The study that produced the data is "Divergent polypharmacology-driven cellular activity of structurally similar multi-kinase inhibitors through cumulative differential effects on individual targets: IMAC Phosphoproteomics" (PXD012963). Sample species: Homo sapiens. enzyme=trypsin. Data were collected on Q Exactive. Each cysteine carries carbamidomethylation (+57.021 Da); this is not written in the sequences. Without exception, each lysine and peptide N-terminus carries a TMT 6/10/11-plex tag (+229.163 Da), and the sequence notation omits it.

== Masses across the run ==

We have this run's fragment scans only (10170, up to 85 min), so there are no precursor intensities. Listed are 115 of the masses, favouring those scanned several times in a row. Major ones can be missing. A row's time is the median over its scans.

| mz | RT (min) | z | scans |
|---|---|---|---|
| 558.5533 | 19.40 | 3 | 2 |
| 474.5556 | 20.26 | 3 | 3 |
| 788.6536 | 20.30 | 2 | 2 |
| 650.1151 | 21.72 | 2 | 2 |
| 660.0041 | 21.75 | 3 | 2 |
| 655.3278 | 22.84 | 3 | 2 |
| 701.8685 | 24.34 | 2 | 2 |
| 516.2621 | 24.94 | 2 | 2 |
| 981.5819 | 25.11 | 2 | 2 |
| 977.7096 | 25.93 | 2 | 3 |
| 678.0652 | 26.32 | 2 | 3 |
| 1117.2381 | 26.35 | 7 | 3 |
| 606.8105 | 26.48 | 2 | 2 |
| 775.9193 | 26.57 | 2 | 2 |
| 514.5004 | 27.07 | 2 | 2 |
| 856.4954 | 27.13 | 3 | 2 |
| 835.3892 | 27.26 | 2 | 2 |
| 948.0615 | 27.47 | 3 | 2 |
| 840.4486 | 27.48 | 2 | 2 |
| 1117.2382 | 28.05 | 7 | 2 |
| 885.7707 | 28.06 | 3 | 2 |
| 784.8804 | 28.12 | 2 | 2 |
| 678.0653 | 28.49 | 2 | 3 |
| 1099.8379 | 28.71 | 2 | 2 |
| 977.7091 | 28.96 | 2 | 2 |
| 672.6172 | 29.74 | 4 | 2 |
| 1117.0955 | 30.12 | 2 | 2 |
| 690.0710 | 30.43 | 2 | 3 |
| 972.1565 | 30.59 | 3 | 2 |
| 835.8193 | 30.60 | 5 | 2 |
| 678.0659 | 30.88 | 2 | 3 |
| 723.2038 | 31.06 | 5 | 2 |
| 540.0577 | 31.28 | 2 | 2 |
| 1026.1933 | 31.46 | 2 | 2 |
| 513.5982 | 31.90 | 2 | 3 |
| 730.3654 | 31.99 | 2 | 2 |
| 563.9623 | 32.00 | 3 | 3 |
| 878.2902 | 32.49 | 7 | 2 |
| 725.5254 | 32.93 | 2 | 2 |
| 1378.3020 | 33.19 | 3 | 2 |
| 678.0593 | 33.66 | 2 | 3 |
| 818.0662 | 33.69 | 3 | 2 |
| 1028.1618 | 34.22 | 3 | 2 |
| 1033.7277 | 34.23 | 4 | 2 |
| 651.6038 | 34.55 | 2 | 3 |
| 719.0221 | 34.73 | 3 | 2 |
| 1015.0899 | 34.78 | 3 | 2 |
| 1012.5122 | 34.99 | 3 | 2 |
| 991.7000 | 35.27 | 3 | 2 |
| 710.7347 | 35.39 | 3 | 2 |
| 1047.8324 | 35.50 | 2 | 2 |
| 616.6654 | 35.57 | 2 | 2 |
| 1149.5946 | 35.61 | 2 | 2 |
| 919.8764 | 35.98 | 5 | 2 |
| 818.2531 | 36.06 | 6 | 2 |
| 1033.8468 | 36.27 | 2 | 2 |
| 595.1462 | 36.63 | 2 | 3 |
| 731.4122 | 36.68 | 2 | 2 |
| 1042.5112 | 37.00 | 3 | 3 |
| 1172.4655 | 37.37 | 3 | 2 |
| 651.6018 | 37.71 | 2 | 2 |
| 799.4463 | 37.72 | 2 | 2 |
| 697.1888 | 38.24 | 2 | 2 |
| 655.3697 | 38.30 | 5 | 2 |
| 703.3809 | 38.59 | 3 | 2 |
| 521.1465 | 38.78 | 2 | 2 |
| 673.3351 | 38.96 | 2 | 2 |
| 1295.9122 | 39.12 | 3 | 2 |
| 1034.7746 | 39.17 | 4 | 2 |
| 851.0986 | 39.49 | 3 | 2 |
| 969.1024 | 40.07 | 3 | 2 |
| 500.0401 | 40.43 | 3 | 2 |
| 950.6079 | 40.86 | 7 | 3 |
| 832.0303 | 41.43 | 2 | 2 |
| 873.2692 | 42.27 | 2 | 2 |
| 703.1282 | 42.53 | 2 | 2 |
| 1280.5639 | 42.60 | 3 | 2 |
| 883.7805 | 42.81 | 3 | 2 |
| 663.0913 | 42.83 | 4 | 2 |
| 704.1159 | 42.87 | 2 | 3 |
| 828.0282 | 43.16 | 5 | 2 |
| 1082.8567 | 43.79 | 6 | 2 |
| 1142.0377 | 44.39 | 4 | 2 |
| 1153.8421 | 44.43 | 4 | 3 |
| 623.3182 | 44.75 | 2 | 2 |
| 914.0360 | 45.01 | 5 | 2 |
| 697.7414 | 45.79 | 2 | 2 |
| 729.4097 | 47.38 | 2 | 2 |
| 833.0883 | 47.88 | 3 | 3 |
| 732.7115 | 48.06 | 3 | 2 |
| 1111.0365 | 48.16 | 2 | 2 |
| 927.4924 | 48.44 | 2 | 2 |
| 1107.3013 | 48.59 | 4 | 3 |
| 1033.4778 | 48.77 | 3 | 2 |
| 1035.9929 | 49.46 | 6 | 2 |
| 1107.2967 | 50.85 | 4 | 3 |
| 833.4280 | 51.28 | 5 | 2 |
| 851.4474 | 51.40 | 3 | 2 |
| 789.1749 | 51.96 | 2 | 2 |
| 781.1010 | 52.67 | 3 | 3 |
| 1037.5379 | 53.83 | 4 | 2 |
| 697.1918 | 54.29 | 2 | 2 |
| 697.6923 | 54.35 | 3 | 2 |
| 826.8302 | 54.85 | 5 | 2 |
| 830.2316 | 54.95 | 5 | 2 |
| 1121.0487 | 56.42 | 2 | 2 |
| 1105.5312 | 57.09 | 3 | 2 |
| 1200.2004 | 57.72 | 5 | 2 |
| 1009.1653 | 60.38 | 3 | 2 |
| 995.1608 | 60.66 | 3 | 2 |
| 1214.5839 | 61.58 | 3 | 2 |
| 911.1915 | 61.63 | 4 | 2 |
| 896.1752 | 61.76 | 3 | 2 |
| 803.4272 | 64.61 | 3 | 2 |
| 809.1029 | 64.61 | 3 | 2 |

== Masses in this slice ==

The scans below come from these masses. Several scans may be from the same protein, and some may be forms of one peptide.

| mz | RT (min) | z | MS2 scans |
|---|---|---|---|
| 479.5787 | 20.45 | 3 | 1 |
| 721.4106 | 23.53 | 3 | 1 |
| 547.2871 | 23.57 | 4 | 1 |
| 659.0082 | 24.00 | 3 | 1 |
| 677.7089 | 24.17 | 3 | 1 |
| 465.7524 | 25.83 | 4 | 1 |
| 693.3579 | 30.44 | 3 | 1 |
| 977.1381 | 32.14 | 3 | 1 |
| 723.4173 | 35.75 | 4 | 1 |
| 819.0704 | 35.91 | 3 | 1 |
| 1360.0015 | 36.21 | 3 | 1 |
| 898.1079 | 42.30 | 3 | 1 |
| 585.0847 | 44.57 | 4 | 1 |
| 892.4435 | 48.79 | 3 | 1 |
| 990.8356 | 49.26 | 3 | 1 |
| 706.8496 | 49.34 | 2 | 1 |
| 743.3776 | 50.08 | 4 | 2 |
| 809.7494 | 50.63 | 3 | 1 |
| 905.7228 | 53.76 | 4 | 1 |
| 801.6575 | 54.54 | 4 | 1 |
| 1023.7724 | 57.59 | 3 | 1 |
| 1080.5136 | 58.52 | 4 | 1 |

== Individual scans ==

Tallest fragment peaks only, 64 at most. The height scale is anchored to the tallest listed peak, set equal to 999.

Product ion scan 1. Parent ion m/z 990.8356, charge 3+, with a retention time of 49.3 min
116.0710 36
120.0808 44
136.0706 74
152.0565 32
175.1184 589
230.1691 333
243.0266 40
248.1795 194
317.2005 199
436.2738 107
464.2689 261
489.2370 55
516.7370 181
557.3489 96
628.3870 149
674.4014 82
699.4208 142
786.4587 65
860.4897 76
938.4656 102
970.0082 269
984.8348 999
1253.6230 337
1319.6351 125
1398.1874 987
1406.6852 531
Interpreted peaks: 175.1184 y1, 489.2370 y4, 516.7370 y8++, 1253.6230 y18++, 317.2005 b1, 464.2689 b2, 674.4014 b4, 860.4897 b5, 1398.1874 b19++, 436.2738 a2, 984.8348 p-NH3+++, 120.0808 immonium F, 230.1691 whole tag
Sequence: SFPLWYEEALKDEEERAQDR as its M+1 isotope (prob. 0.90)
From: Melanoma-associated antigen 10 (MAGEA10, P43363)

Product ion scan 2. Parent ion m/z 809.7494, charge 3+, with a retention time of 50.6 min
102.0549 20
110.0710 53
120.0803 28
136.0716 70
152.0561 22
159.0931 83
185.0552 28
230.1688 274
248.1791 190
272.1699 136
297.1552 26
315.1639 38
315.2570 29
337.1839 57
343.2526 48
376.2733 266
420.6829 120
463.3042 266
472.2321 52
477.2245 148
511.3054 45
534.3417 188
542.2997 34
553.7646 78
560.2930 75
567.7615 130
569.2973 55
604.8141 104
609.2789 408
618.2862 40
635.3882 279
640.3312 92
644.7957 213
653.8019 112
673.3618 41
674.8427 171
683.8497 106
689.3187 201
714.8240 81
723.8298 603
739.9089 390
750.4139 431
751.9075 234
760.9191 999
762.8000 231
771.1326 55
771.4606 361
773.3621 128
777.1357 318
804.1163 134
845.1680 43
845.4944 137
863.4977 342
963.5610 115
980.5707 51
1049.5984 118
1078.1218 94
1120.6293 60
Interpreted peaks: 376.2733 y1, 463.3042 y2, 534.3417 y3, 635.3882 y4, 750.4139 y5, 863.4977 y6, 1049.5984 y8, 1120.6293 y9, 567.7615 b7++, 618.2862 b8++, 653.8019 b9++, 689.3187 b10++, 845.4944 y6-H2O, 673.3618 b4-H3PO4, 337.1839 b4-H3PO4++, 420.6829 b5-H2O++, 477.2245 b6-H2O++, 569.2973 b8-H3PO4++, 609.2789 b8-H2O++, 604.8141 b9-H3PO4++, 644.7957 b9-H2O++, 640.3312 b10-H3PO4++, 683.8497 b11-H3PO4++, 723.8298 b11-H2O++, 773.3621 b12-H2O++, 230.1688 whole tag
Sequence: RS[+79.9663]SMSLYTAASVIDTASK as its M+1 isotope (prob. 0.50); RSS[+79.9663]MSLYTAASVIDTASK as its M+1 isotope (prob. 0.45); RSSMS[+79.9663]LYTAASVIDTASK as its M+1 isotope (prob. 0.05)
The site of the modification is ambiguous.
From: Rho guanine nucleotide exchange factor 17 (ARHGEF17, Q96PE2)

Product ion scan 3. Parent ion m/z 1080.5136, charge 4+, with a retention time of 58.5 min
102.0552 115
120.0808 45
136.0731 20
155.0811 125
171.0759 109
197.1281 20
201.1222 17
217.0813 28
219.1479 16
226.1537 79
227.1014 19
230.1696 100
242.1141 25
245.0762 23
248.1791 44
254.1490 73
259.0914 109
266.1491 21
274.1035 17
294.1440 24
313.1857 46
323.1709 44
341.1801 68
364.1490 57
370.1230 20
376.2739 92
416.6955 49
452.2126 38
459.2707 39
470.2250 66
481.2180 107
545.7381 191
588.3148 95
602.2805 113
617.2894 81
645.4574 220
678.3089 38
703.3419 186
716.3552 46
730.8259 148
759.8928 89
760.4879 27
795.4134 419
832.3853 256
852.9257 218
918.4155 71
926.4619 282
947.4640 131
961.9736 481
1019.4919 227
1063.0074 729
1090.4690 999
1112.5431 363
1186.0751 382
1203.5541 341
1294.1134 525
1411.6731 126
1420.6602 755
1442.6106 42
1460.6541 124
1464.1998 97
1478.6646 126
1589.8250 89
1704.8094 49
Interpreted peaks: 376.2739 y1, 645.4574 y3, 760.4879 y4, 759.8928 y10++, 1589.8250 y11, 795.4134 y11++, 852.9257 y12++, 926.4619 y13++, 961.9736 y14++, 1019.4919 y15++, 1063.0074 y16++, 1112.5431 y17++, 1186.0751 y18++, 1294.1134 y20++, 947.4640 y23+++, 1464.1998 y24++, 459.2707 b2, 588.3148 b3, 703.3419 b4, 832.3853 b5, 1090.4690 b7, 1203.5541 b8, 1478.6646 b11, 1411.6731 y23-H2O++, 1460.6541 b11-H2O, 155.0811 internal PG, 201.1222 internal IS, 217.0813 internal SE, 242.1141 internal SPG, 245.0762 internal ED, 254.1490 internal PGV, 259.0914 internal EE, 274.1035 internal SDA, 341.1801 internal SPGV, 364.1490 internal SEF, 470.2250 internal PGVSE, 617.2894 internal PGVSEF, 102.0552 immonium E, 120.0808 immonium F, 230.1696 whole tag
Sequence: TQEDEEEISTSPGVSEFVSDAFDACNLNQEDLRK as its M+1 isotope (prob. 0.99)
From: Synapse-associated protein 1 (SYAP1, Q96A49)

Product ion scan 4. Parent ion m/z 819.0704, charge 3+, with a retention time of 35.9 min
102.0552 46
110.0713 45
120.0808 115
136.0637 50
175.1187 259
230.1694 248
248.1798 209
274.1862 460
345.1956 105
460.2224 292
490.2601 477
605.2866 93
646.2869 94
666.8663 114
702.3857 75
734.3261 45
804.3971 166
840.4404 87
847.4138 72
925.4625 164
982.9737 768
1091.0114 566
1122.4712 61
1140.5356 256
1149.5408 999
Interpreted peaks: 175.1187 y1, 274.1862 y2, 490.2601 y4, 605.2866 y5, 734.3261 y6, 847.4138 y7, 666.8663 y10++, 702.3857 y11++, 840.4404 y13++, 345.1956 b1, 460.2224 b2, 646.2869 b4, 1122.4712 b8, 804.3971 b11++, 925.4625 b13++, 982.9737 b14++, 1091.0114 b16++, 1140.5356 b17++, 102.0552 immonium E, 120.0808 immonium F, 230.1694 whole tag
Sequence: DDGEEEFAGAKLEDSEVR as its M+1 isotope (prob. 0.99)
From: Cell cycle and apoptosis regulator protein 2 (CCAR2, Q8N163)

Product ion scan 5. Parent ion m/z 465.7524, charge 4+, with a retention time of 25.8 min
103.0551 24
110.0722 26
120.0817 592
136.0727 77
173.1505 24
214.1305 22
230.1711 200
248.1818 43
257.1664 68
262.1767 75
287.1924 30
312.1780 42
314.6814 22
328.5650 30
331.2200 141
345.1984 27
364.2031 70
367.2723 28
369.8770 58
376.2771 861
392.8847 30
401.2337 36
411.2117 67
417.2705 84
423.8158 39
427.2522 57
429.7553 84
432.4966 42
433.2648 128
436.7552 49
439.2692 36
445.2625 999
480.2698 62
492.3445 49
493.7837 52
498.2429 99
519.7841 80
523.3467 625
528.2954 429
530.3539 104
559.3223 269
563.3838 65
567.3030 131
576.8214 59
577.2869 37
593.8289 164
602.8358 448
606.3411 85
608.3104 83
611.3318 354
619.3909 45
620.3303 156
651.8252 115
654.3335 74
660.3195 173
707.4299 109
Interpreted peaks: 376.2771 y1, 523.3467 y2, 262.1767 y2++, 707.4299 y4, 608.3104 y8++, 651.8252 y9++, 331.2200 b1, 445.2625 b2, 429.7553 b6++, 493.7837 b7++, 577.2869 b8++, 559.3223 y8-H3PO4++, 602.8358 y9-H3PO4++, 427.2522 b2-H2O, 528.2954 b8-H3PO4++, 576.8214 b9-H3PO4++, 660.3195 b10-H2O++, 417.2705 a2, 530.3539 a3, 214.1305 internal GR, 120.0817 immonium F, 230.1711 whole tag
Sequence: TNLSGRQS[+79.9663]PSFK (prob. 0.99)
From: Serine/threonine-protein phosphatase 4 regulatory subunit 3A (PPP4R3A, Q6IN85)

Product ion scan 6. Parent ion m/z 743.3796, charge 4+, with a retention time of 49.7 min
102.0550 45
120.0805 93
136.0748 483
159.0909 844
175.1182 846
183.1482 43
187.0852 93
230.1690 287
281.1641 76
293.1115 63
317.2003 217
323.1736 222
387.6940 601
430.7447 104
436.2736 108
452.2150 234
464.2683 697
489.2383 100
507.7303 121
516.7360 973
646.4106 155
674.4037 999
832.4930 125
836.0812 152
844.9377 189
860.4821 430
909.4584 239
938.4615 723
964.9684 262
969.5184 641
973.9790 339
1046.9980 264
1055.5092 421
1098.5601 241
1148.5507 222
Interpreted peaks: 175.1182 y1, 489.2383 y4, 323.1736 y5++, 387.6940 y6++, 452.2150 y7++, 516.7360 y8++, 844.9377 y12++, 909.4584 y13++, 973.9790 y14++, 1055.5092 y15++, 1148.5507 y16++, 836.0812 y18+++, 317.2003 b1, 464.2683 b2, 674.4037 b4, 860.4821 b5, 969.5184 b12++, 1098.5601 b14++, 507.7303 y8-H2O++, 964.9684 y14-H2O++, 1046.9980 y15-NH3++, 436.2736 a2, 646.4106 a4, 832.4930 a5, 293.1115 internal YE, 102.0550 immonium E, 120.0805 immonium F, 136.0748 immonium Y, 159.0909 immonium W, 230.1690 whole tag
Sequence: SFPLWYEEALKDEEERAQDR as its M+1 isotope (prob. 0.99)
From: Melanoma-associated antigen 10 (MAGEA10, P43363)

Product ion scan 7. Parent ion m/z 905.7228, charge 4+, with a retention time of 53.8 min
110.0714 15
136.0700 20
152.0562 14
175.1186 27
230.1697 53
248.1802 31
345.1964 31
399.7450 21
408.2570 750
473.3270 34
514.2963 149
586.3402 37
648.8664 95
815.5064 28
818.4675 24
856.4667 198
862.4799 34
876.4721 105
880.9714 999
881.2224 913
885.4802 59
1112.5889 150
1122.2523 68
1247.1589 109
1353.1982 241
Interpreted peaks: 175.1186 y1, 815.5064 y4, 408.2570 y4++, 514.2963 y6++, 345.1964 b1, 586.3402 b3, 862.4799 b5, 818.4675 b10++, 1112.5889 b16++, 399.7450 y4-NH3++, 648.8664 y9-H3PO4++, 1247.1589 b19-H3PO4++, 1353.1982 b21-H3PO4++, 230.1697 whole tag
Sequence: DLQYITVSKEELSSGDSLS[+79.9663]PDPWKR as its M+2 isotope (prob. 0.75); DLQYITVSKEELSSGDS[+79.9663]LSPDPWKR as its M+2 isotope (prob. 0.15)
The site of the modification is ambiguous.
From: Afadin (AFDN, P55196)

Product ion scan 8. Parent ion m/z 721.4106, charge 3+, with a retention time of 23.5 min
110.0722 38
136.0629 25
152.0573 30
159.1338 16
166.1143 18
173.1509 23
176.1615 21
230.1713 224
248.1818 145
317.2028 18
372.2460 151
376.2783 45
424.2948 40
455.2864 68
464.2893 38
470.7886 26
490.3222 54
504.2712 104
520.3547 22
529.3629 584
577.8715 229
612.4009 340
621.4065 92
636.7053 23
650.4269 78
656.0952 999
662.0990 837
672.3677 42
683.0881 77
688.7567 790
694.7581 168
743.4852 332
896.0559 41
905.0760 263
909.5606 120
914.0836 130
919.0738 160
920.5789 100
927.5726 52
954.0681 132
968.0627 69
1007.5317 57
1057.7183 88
Interpreted peaks: 376.2783 y1, 490.3222 y2, 424.2948 y3++, 1057.7183 y5, 529.3629 y5++, 317.2028 b1, 612.4009 y7-H3PO4++, 743.4852 b3-H3PO4, 372.2460 b3-H3PO4++, 1007.5317 b5-H3PO4, 504.2712 b5-H3PO4++, 688.7567 p-H3PO4+++, 230.1713 whole tag
Sequence: SKS[+79.9663]PS[+79.9663]PLKNK (prob. 0.98)
From: Pre-mRNA cleavage complex 2 protein Pcf11 (PCF11, O94913)

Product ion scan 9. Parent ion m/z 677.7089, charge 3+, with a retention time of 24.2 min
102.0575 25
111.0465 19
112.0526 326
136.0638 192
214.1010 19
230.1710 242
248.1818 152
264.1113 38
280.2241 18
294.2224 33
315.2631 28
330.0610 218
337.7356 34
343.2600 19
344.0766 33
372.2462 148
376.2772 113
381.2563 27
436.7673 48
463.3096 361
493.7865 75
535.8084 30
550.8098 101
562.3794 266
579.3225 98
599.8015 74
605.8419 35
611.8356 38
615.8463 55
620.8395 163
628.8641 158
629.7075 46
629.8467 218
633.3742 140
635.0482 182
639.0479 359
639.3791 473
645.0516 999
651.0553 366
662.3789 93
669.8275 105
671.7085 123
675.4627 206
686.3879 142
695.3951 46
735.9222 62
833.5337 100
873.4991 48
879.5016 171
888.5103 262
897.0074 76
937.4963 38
Interpreted peaks: 376.2772 y1, 463.3096 y2, 562.3794 y3, 675.4627 y4, 833.5337 y6, 294.2224 b1++, 337.7356 b2++, 599.8015 b6++, 372.2462 b3-H3PO4++, 436.7673 b4-H3PO4++, 493.7865 b5-H3PO4++, 550.8098 b6-H3PO4++, 579.3225 b7-H3PO4++, 629.8467 b8-H3PO4++, 669.8275 b8-H2O++, 686.3879 b9-H3PO4++, 735.9222 b10-H3PO4++, 645.0516 p-H3PO4+++, 671.7085 p-H2O+++, 230.1710 whole tag
Sequence: KSS[+79.9663]ENNGTLVSK (prob. 0.90); KS[+79.9663]SENNGTLVSK (prob. 0.05)
The site of the modification is ambiguous.
From: Lysine-specific demethylase 3A (KDM3A, Q9Y4C1)

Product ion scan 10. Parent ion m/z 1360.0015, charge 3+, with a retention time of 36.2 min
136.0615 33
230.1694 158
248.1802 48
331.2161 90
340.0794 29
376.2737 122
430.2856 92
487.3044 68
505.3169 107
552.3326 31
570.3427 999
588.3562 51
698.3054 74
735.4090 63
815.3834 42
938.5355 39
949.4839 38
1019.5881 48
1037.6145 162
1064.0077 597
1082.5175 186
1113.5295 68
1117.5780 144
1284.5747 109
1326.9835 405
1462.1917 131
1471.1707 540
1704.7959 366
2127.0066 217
Interpreted peaks: 376.2737 y1, 505.3169 y2, 735.4090 y4, 1082.5175 y7, 1284.5747 y9, 2127.0066 y15, 1064.0077 y15++, 1113.5295 y16++, 331.2161 b1, 430.2856 b2, 487.3044 b3, 949.4839 b7, 1462.1917 y24-H2O++, 570.3427 b4-H3PO4, 938.5355 b8-H3PO4, 1037.6145 b9-H3PO4, 1117.5780 b9-H2O, 230.1694 whole tag
Sequence: TVGT[+79.9663]PIASVPGSTNTGTVPGSEKDSDSMETEEK as its M+2 isotope (prob. 0.80); another sequence or form (prob. 0.20)
From: 26S proteasome non-ATPase regulatory subunit 1 (PSMD1, Q99460), if the peptide is right

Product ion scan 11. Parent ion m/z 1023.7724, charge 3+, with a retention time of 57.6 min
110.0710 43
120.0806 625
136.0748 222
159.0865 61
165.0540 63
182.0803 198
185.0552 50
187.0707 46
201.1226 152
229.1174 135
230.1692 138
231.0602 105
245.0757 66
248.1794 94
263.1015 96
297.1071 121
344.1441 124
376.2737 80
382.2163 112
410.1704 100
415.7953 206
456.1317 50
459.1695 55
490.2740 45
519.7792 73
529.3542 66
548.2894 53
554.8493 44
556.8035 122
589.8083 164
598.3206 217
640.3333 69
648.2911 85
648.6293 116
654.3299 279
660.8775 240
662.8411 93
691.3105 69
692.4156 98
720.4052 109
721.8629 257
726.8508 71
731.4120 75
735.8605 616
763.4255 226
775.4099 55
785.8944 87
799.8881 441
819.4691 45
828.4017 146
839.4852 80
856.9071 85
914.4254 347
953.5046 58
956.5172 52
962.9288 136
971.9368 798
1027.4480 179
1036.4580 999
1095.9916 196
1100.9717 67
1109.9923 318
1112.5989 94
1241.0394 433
Interpreted peaks: 182.0803 y1, 297.1071 y2, 763.4255 b4, 382.2163 b4++, 519.7792 b6++, 548.2894 b7++, 120.0806 immonium F, 136.0748 immonium Y, 230.1692 whole tag
Sequence: YRVDFQGM[+15.9949]EYQGGDDEFFDLDDY (prob. 0.60); another sequence or form (prob. 0.40)
From: Eukaryotic peptide chain release factor subunit 1 (ETF1, P62495), if the peptide is right

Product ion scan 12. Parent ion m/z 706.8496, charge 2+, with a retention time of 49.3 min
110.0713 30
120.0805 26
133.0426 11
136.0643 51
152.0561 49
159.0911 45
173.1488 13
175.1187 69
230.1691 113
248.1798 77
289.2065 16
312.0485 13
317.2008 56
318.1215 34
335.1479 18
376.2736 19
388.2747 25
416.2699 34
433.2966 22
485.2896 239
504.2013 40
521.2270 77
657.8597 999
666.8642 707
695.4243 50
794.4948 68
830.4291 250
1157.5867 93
Interpreted peaks: 175.1187 y1, 335.1479 y2, 521.2270 y3, 830.4291 y6, 317.2008 b1, 416.2699 b2, 318.1215 y2-NH3, 504.2013 y3-NH3, 485.2896 b3-H3PO4, 695.4243 b5-H3PO4, 794.4948 b6-H3PO4, 289.2065 a1, 388.2747 a2, 657.8597 p-H3PO4++, 133.0426 immonium C(cam), 159.0911 immonium W, 230.1691 whole tag
Sequence: SVS[+79.9663]PLVWCR (prob. 0.99)
From: SLAIN motif-containing protein 2 (SLAIN2, Q9P270)

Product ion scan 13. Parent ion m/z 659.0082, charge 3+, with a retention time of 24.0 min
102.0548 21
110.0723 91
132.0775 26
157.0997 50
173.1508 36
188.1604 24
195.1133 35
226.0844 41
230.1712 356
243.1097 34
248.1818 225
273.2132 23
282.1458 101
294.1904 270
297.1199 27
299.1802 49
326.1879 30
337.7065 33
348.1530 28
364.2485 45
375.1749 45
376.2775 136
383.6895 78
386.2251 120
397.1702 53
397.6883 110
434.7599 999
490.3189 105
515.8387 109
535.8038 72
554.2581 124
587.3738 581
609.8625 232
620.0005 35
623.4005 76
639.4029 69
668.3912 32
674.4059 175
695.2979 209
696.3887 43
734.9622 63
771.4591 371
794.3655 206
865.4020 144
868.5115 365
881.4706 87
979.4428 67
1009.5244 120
Interpreted peaks: 376.2775 y1, 490.3189 y3, 587.3738 y4, 294.1904 y4++, 674.4059 y5, 337.7065 y5++, 771.4591 y6, 868.5115 y7, 434.7599 y7++, 695.2979 b4, 794.3655 b5, 865.4020 b6, 979.4428 b7, 696.3887 b5-H3PO4, 881.4706 b7-H3PO4, 1009.5244 b8-H3PO4, 195.1133 internal PP, 243.1097 internal NQ, 282.1458 internal PPS, 230.1712 whole tag
Sequence: SS[+79.9663]PNVANQPPSPGGK (prob. 0.50); S[+79.9663]SPNVANQPPSPGGK (prob. 0.50)
The site of the modification is ambiguous.
From: Afadin (AFDN, P55196)

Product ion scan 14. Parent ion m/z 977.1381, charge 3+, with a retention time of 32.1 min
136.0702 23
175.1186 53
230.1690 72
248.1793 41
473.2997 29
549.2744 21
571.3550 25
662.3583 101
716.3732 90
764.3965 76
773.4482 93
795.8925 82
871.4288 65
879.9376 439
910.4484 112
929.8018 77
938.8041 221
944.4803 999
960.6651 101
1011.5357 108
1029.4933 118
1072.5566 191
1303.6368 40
Interpreted peaks: 175.1186 y1, 571.3550 y5, 773.4482 y7, 1072.5566 y10, 473.2997 b2, 1011.5357 b7, 1303.6368 b9, 795.8925 b11++, 764.3965 y14-H3PO4++, 910.4484 y16-H3PO4++, 879.9376 b13-H3PO4++, 1029.4933 b16-H3PO4++, 230.1690 whole tag
Sequence: SRPTPQDYEMRVS[+79.9663]PSDTTPLVSR as its M+1 isotope (prob. 0.90)
From: Chromodomain-helicase-DNA-binding protein 8 (CHD8, Q9HCK8)

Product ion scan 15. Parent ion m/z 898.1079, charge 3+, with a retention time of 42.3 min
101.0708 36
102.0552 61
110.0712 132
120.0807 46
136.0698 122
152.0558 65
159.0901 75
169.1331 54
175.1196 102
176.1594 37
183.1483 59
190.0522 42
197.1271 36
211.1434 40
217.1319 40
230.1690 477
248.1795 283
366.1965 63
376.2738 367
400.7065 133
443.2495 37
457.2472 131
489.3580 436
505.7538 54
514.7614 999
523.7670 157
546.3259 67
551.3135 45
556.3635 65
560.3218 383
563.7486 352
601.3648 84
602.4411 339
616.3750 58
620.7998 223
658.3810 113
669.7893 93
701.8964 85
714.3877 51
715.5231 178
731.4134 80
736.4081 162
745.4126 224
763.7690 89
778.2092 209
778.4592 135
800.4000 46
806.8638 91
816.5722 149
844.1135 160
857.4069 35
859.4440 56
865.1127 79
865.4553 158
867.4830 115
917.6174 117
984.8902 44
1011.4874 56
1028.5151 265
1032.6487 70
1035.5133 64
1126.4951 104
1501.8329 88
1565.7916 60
Interpreted peaks: 376.2738 y1, 489.3580 y2, 602.4411 y3, 715.5231 y4, 816.5722 y5, 917.6174 y6, 1032.6487 y7, 366.1965 b4++, 1126.4951 b7, 563.7486 b7++, 669.7893 b9++, 1501.8329 y12-CH4SO, 800.4000 b5-H3PO4, 400.7065 b5-H3PO4++, 457.2472 b6-H3PO4++, 1028.5151 b7-H3PO4, 514.7614 b7-H3PO4++, 620.7998 b9-H3PO4++, 865.1127 p-H3PO4+++, 102.0552 immonium E, 230.1690 whole tag
Sequence: ERSES[+79.9663]LDPDSSM[+15.9949]DTTLILK as its M+1 isotope (prob. 0.98)
From: Centrosomal protein of 170 kDa (CEP170, Q5SW79)

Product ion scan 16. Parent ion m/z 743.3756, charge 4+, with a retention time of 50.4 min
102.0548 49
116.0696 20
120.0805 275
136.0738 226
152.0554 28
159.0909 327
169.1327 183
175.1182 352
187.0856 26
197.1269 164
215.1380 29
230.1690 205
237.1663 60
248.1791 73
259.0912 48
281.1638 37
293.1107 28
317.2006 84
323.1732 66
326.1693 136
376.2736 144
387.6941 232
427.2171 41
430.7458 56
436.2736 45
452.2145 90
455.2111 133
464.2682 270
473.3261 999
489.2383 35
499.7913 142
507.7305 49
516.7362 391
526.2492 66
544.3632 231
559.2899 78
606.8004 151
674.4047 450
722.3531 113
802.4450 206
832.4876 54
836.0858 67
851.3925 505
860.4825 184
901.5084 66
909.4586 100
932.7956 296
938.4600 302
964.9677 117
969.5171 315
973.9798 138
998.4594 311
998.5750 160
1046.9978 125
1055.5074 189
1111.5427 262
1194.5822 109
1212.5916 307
Interpreted peaks: 175.1182 y1, 489.2383 y4, 323.1732 y5++, 387.6941 y6++, 452.2145 y7++, 516.7362 y8++, 909.4586 y13++, 973.9798 y14++, 1055.5074 y15++, 836.0858 y18+++, 317.2006 b1, 464.2682 b2, 674.4047 b4, 860.4825 b5, 969.5171 b12++, 507.7305 y8-H2O++, 964.9677 y14-H2O++, 1046.9978 y15-NH3++, 436.2736 a2, 832.4876 a5, 259.0912 internal EE, 293.1107 internal YE, 102.0548 immonium E, 120.0805 immonium F, 136.0738 immonium Y, 159.0909 immonium W, 230.1690 whole tag
Sequence: SFPLWYEEALKDEEERAQDR as its M+1 isotope (prob. 0.99)
From: Melanoma-associated antigen 10 (MAGEA10, P43363)

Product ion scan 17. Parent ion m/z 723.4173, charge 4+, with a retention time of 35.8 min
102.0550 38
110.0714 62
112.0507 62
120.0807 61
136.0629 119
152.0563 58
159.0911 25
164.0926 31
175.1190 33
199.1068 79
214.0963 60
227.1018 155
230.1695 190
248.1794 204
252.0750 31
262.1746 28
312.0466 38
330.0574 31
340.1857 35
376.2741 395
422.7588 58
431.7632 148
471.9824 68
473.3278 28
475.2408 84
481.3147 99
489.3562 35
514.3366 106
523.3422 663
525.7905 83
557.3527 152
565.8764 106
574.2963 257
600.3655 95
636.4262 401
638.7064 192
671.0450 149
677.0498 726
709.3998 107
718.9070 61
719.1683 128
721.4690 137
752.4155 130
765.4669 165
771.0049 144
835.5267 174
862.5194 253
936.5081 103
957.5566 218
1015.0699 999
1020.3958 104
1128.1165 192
Interpreted peaks: 376.2741 y1, 523.3422 y2, 262.1746 y2++, 636.4262 y3, 765.4669 y4, 862.5194 y5, 431.7632 y5++, 565.8764 b4++, 721.4690 b7++, 481.3147 b7+++, 771.0049 b8++, 514.3366 b8+++, 835.5267 b9++, 557.3527 b9+++, 600.3655 b10+++, 957.5566 b11++, 638.7064 b11+++, 1015.0699 b12++, 677.0498 b12+++, 709.3998 b13+++, 1128.1165 b14++, 752.4155 b14+++, 422.7588 y5-H2O++, 199.1068 internal PT, 227.1018 internal PE, 340.1857 internal PEL, 102.0550 immonium E, 120.0807 immonium F, 230.1695 whole tag
Sequence: KEGKPTIVEEDDPELFK (prob. 0.99)
From: DnaJ homolog subfamily C member 8 (DNAJC8, O75937)

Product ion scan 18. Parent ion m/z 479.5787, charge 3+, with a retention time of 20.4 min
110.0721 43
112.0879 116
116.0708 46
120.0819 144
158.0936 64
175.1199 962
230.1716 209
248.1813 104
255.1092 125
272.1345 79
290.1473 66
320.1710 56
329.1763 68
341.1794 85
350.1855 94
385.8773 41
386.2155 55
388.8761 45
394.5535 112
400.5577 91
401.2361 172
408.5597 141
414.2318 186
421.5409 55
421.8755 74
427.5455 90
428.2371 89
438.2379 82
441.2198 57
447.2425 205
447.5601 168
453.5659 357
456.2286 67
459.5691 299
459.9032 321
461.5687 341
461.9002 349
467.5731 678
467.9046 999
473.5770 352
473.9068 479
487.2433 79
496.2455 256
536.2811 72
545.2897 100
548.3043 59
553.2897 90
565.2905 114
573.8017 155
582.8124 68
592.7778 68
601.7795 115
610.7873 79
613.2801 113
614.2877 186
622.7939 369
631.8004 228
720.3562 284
Interpreted peaks: 175.1199 y1, 290.1473 y2, 401.2361 b3, 548.3043 b4, 720.3562 b6, 496.2455 b8++, 158.0936 y1-NH3, 272.1345 y2-H2O, 428.2371 y3-H2O, 350.1855 y5-H2O++, 487.2433 b8-H2O++, 565.2905 b9-H2O++, 473.5770 p-H2O+++, 473.9068 p-NH3+++, 112.0879 immonium R-NH3, 120.0819 immonium F, 230.1716 whole tag
Sequence: GGGFGDRDRDR (prob. 0.85); another sequence or form (prob. 0.15)
From: Probable ATP-dependent RNA helicase DDX17 (DDX17, Q92841)

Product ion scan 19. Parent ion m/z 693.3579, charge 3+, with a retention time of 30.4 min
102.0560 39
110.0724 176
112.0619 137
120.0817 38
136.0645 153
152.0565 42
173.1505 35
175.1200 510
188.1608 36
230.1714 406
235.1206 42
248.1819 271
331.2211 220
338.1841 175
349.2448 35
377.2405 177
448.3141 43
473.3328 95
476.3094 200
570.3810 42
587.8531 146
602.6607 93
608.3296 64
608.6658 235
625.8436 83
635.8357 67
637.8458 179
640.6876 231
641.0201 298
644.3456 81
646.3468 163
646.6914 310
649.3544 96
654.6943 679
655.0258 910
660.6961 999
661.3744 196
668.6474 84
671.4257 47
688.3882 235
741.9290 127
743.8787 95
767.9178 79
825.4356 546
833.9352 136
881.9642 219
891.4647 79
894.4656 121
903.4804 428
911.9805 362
Interpreted peaks: 175.1200 y1, 331.2211 y2, 377.2405 b1, 476.3094 b2, 688.3882 b4, 587.8531 b6++, 767.9178 b10-H3PO4++, 825.4356 b11-H3PO4++, 903.4804 b12-H3PO4++, 349.2448 a1, 448.3141 a2, 660.6961 p-H3PO4+++, 102.0560 immonium E, 120.0817 immonium F, 230.1714 whole tag
Sequence: FVPDKEFSGS[+79.9663]DRR (prob. 0.60); FVPDKEFS[+79.9663]GSDRR (prob. 0.20); another sequence or form (prob. 0.20)
The site of the modification is ambiguous.
From: SNW domain-containing protein 1 (SNW1, Q13573), if the peptide is right

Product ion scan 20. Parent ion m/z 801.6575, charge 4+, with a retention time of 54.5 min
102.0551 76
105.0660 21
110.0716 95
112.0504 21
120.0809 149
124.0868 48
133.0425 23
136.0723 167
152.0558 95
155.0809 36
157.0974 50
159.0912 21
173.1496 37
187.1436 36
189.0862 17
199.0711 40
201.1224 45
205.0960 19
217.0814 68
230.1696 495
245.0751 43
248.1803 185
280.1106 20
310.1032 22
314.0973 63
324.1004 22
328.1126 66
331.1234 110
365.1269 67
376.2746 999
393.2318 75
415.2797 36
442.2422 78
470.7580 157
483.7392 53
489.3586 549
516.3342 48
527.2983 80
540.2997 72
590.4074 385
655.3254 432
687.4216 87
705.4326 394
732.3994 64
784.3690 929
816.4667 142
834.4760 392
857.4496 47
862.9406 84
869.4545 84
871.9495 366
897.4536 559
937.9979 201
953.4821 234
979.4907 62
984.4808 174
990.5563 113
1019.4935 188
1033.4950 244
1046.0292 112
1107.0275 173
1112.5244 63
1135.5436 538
Interpreted peaks: 376.2746 y1, 489.3586 y2, 590.4074 y3, 705.4326 y4, 834.4760 y5, 990.5563 y7, 937.9979 y12++, 1046.0292 y14++, 393.2318 b1, 540.2997 b2, 655.3254 b3, 784.3690 b4, 897.4536 b5, 984.4808 b6, 871.9495 b11++, 953.4821 b12++, 1033.4950 b13++, 1107.0275 b14++, 1135.5436 b15++, 687.4216 y4-H2O, 816.4667 y5-H2O, 862.9406 b11-H2O++, 869.4545 a5, 157.0974 internal GV, 189.0862 internal DT-CO, 199.0711 internal DT-H2O, 201.1224 internal IS, 205.0960 internal FG, 217.0814 internal DT, 245.0751 internal DE, 324.1004 internal YC, 331.1234 internal SQD, 365.1269 internal CFG, 516.3342 internal TGK, 102.0551 immonium E, 120.0809 immonium F, 133.0425 immonium C(cam), 230.1696 whole tag
Sequence: YFDEISQDTGKYCFGVEDTLK as its M+1 isotope (prob. 0.99)
From: Eukaryotic peptide chain release factor subunit 1 (ETF1, P62495)

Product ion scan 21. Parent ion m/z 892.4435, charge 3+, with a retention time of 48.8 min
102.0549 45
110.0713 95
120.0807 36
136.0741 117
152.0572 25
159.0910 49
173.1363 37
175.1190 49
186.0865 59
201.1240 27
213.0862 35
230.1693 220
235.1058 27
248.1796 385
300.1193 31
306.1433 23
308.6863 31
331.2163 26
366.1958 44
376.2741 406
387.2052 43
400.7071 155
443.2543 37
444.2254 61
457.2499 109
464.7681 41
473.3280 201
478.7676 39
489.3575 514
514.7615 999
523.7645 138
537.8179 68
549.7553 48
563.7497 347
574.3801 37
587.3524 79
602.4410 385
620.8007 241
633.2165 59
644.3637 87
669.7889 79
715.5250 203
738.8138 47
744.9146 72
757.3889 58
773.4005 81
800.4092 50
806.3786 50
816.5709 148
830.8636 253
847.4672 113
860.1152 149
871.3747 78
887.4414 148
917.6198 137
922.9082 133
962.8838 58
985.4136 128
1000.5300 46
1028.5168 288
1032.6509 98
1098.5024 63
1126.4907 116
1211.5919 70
Interpreted peaks: 376.2741 y1, 489.3575 y2, 602.4410 y3, 715.5250 y4, 816.5709 y5, 917.6198 y6, 1032.6509 y7, 366.1958 b4++, 1126.4907 b7, 563.7497 b7++, 669.7889 b9++, 800.4092 b5-H3PO4, 400.7071 b5-H3PO4++, 457.2499 b6-H3PO4++, 1028.5168 b7-H3PO4, 514.7615 b7-H3PO4++, 620.8007 b9-H3PO4++, 830.8636 b13-H3PO4++, 331.2163 a1, 1098.5024 a7, 213.0862 internal DP, 300.1193 internal PDS, 633.2165 internal PDSSMD, 102.0549 immonium E, 230.1693 whole tag
Sequence: ERSES[+79.9663]LDPDSSMDTTLILK (prob. 0.95)
From: Centrosomal protein of 170 kDa (CEP170, Q5SW79)

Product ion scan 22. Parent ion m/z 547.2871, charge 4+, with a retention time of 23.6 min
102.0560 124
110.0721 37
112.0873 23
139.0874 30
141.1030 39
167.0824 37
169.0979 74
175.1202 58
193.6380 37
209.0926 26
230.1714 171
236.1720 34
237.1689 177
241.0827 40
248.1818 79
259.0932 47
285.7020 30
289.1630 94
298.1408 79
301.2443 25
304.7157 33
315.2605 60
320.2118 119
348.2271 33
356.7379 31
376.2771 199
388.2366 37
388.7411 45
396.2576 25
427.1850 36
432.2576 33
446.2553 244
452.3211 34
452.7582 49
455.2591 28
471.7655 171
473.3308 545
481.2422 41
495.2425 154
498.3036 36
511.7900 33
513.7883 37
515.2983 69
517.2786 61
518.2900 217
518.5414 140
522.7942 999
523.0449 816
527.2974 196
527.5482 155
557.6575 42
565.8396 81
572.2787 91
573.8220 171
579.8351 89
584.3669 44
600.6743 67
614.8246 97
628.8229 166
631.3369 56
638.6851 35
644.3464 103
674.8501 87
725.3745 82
Interpreted peaks: 175.1202 y1, 289.1630 y2, 388.2366 y4++, 452.7582 y5++, 517.2786 y6++, 573.8220 y7++, 631.3369 y8++, 674.8501 y9++, 725.3745 y10++, 193.6380 b1++, 285.7020 b3++, 320.2118 b4-H3PO4++, 471.7655 b7-H3PO4++, 522.7942 p-H3PO4++++, 102.0560 immonium E, 112.0873 immonium R-NH3, 230.1714 whole tag, 523.0449 p-H3PO4++++ iso1
Sequence: RLAS[+79.9663]TSDIEEKENR (prob. 0.95)
From: Protein phosphatase 1 regulatory subunit 12A (PPP1R12A, O14974)

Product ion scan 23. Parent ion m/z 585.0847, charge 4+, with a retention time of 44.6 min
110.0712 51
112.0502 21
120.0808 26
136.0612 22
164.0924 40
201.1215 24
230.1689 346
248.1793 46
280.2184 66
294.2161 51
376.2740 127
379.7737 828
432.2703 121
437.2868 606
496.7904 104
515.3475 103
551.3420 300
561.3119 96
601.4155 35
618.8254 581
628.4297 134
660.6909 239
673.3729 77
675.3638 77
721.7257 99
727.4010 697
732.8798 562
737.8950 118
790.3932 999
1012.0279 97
Interpreted peaks: 376.2740 y1, 379.7737 y4++, 437.2868 y5++, 551.3420 y7++, 673.3729 y9++, 737.8950 y10++, 294.2161 b1++, 432.2703 b3++, 496.7904 b4++, 561.3119 b5++, 618.8254 b6++, 675.3638 b7++, 732.8798 b8++, 790.3932 b9++, 515.3475 y2-NH3, 628.4297 y3-NH3, 120.0808 immonium F, 230.1689 whole tag
Sequence: KFEEEDLDDILRK (prob. 0.99)
From: Probable JmjC domain-containing histone demethylation protein 2C (JMJD1C, Q15652)

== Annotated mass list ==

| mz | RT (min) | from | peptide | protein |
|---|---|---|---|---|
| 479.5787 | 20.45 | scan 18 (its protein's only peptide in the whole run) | GGGFGDRDRDR | DDX17 (rests on one peptide) |
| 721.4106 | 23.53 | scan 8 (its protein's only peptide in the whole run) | SKS[+79.9663]PS[+79.9663]PLKNK | PCF11 (rests on one peptide) |
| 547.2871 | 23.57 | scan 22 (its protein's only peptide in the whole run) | RLAS[+79.9663]TSDIEEKENR | PPP1R12A (rests on one peptide) |
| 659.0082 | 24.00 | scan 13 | SS[+79.9663]PNVANQPPSPGGK (site uncertain) | AFDN |
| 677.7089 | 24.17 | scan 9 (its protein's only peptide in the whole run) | KSS[+79.9663]ENNGTLVSK (site uncertain) | KDM3A (rests on one peptide) |
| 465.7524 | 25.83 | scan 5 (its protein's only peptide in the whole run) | TNLSGRQS[+79.9663]PSFK | PPP4R3A (rests on one peptide) |
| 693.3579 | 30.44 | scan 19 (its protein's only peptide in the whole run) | FVPDKEFSGS[+79.9663]DRR (uncertain) | SNW1, if the peptide is right (rests on one peptide) |
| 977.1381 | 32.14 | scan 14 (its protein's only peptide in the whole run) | SRPTPQDYEMRVS[+79.9663]PSDTTPLVSR as its M+1 isotope | CHD8 (rests on one peptide) |
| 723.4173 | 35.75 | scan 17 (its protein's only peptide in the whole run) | KEGKPTIVEEDDPELFK | DNAJC8 (rests on one peptide) |
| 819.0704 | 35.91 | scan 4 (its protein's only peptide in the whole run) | DDGEEEFAGAKLEDSEVR as its M+1 isotope | CCAR2 (rests on one peptide) |
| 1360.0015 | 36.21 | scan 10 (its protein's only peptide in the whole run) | TVGT[+79.9663]PIASVPGSTNTGTVPGSEKDSDSMETEEK as its M+2 isotope (uncertain) | PSMD1, if the peptide is right (rests on one peptide) |
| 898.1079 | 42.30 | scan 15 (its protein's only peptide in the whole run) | ERSES[+79.9663]LDPDSSM[+15.9949]DTTLILK as its M+1 isotope | CEP170 (rests on one peptide) |
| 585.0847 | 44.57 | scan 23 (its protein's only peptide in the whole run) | KFEEEDLDDILRK | JMJD1C (rests on one peptide) |
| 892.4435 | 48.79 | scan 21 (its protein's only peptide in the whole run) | ERSES[+79.9663]LDPDSSMDTTLILK | CEP170 (rests on one peptide) |
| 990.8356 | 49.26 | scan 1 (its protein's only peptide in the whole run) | SFPLWYEEALKDEEERAQDR as its M+1 isotope | MAGEA10 (rests on one peptide) |
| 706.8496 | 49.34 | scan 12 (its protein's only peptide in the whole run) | SVS[+79.9663]PLVWCR | SLAIN2 (rests on one peptide) |
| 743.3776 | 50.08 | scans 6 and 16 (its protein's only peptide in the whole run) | SFPLWYEEALKDEEERAQDR as its M+1 isotope | MAGEA10 (rests on one peptide) |
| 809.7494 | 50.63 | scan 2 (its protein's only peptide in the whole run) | RS[+79.9663]SMSLYTAASVIDTASK as its M+1 isotope (site uncertain) | ARHGEF17 (rests on one peptide) |
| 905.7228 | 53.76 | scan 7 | DLQYITVSKEELSSGDSLS[+79.9663]PDPWKR as its M+2 isotope (site uncertain) | AFDN |
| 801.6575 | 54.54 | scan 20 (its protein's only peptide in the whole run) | YFDEISQDTGKYCFGVEDTLK as its M+1 isotope | ETF1 (rests on one peptide) |
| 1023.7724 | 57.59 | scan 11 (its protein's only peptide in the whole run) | YRVDFQGM[+15.9949]EYQGGDDEFFDLDDY (uncertain) | ETF1, if the peptide is right (rests on one peptide) |
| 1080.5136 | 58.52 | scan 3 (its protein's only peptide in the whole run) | TQEDEEEISTSPGVSEFVSDAFDACNLNQEDLRK as its M+1 isotope | SYAP1 (rests on one peptide) |

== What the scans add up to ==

- Scans 7 and 13: 2 peptides of Afadin (AFDN, P55196). These scans cover residues 1172-1186 and 1494-1518 of its 1824 residues.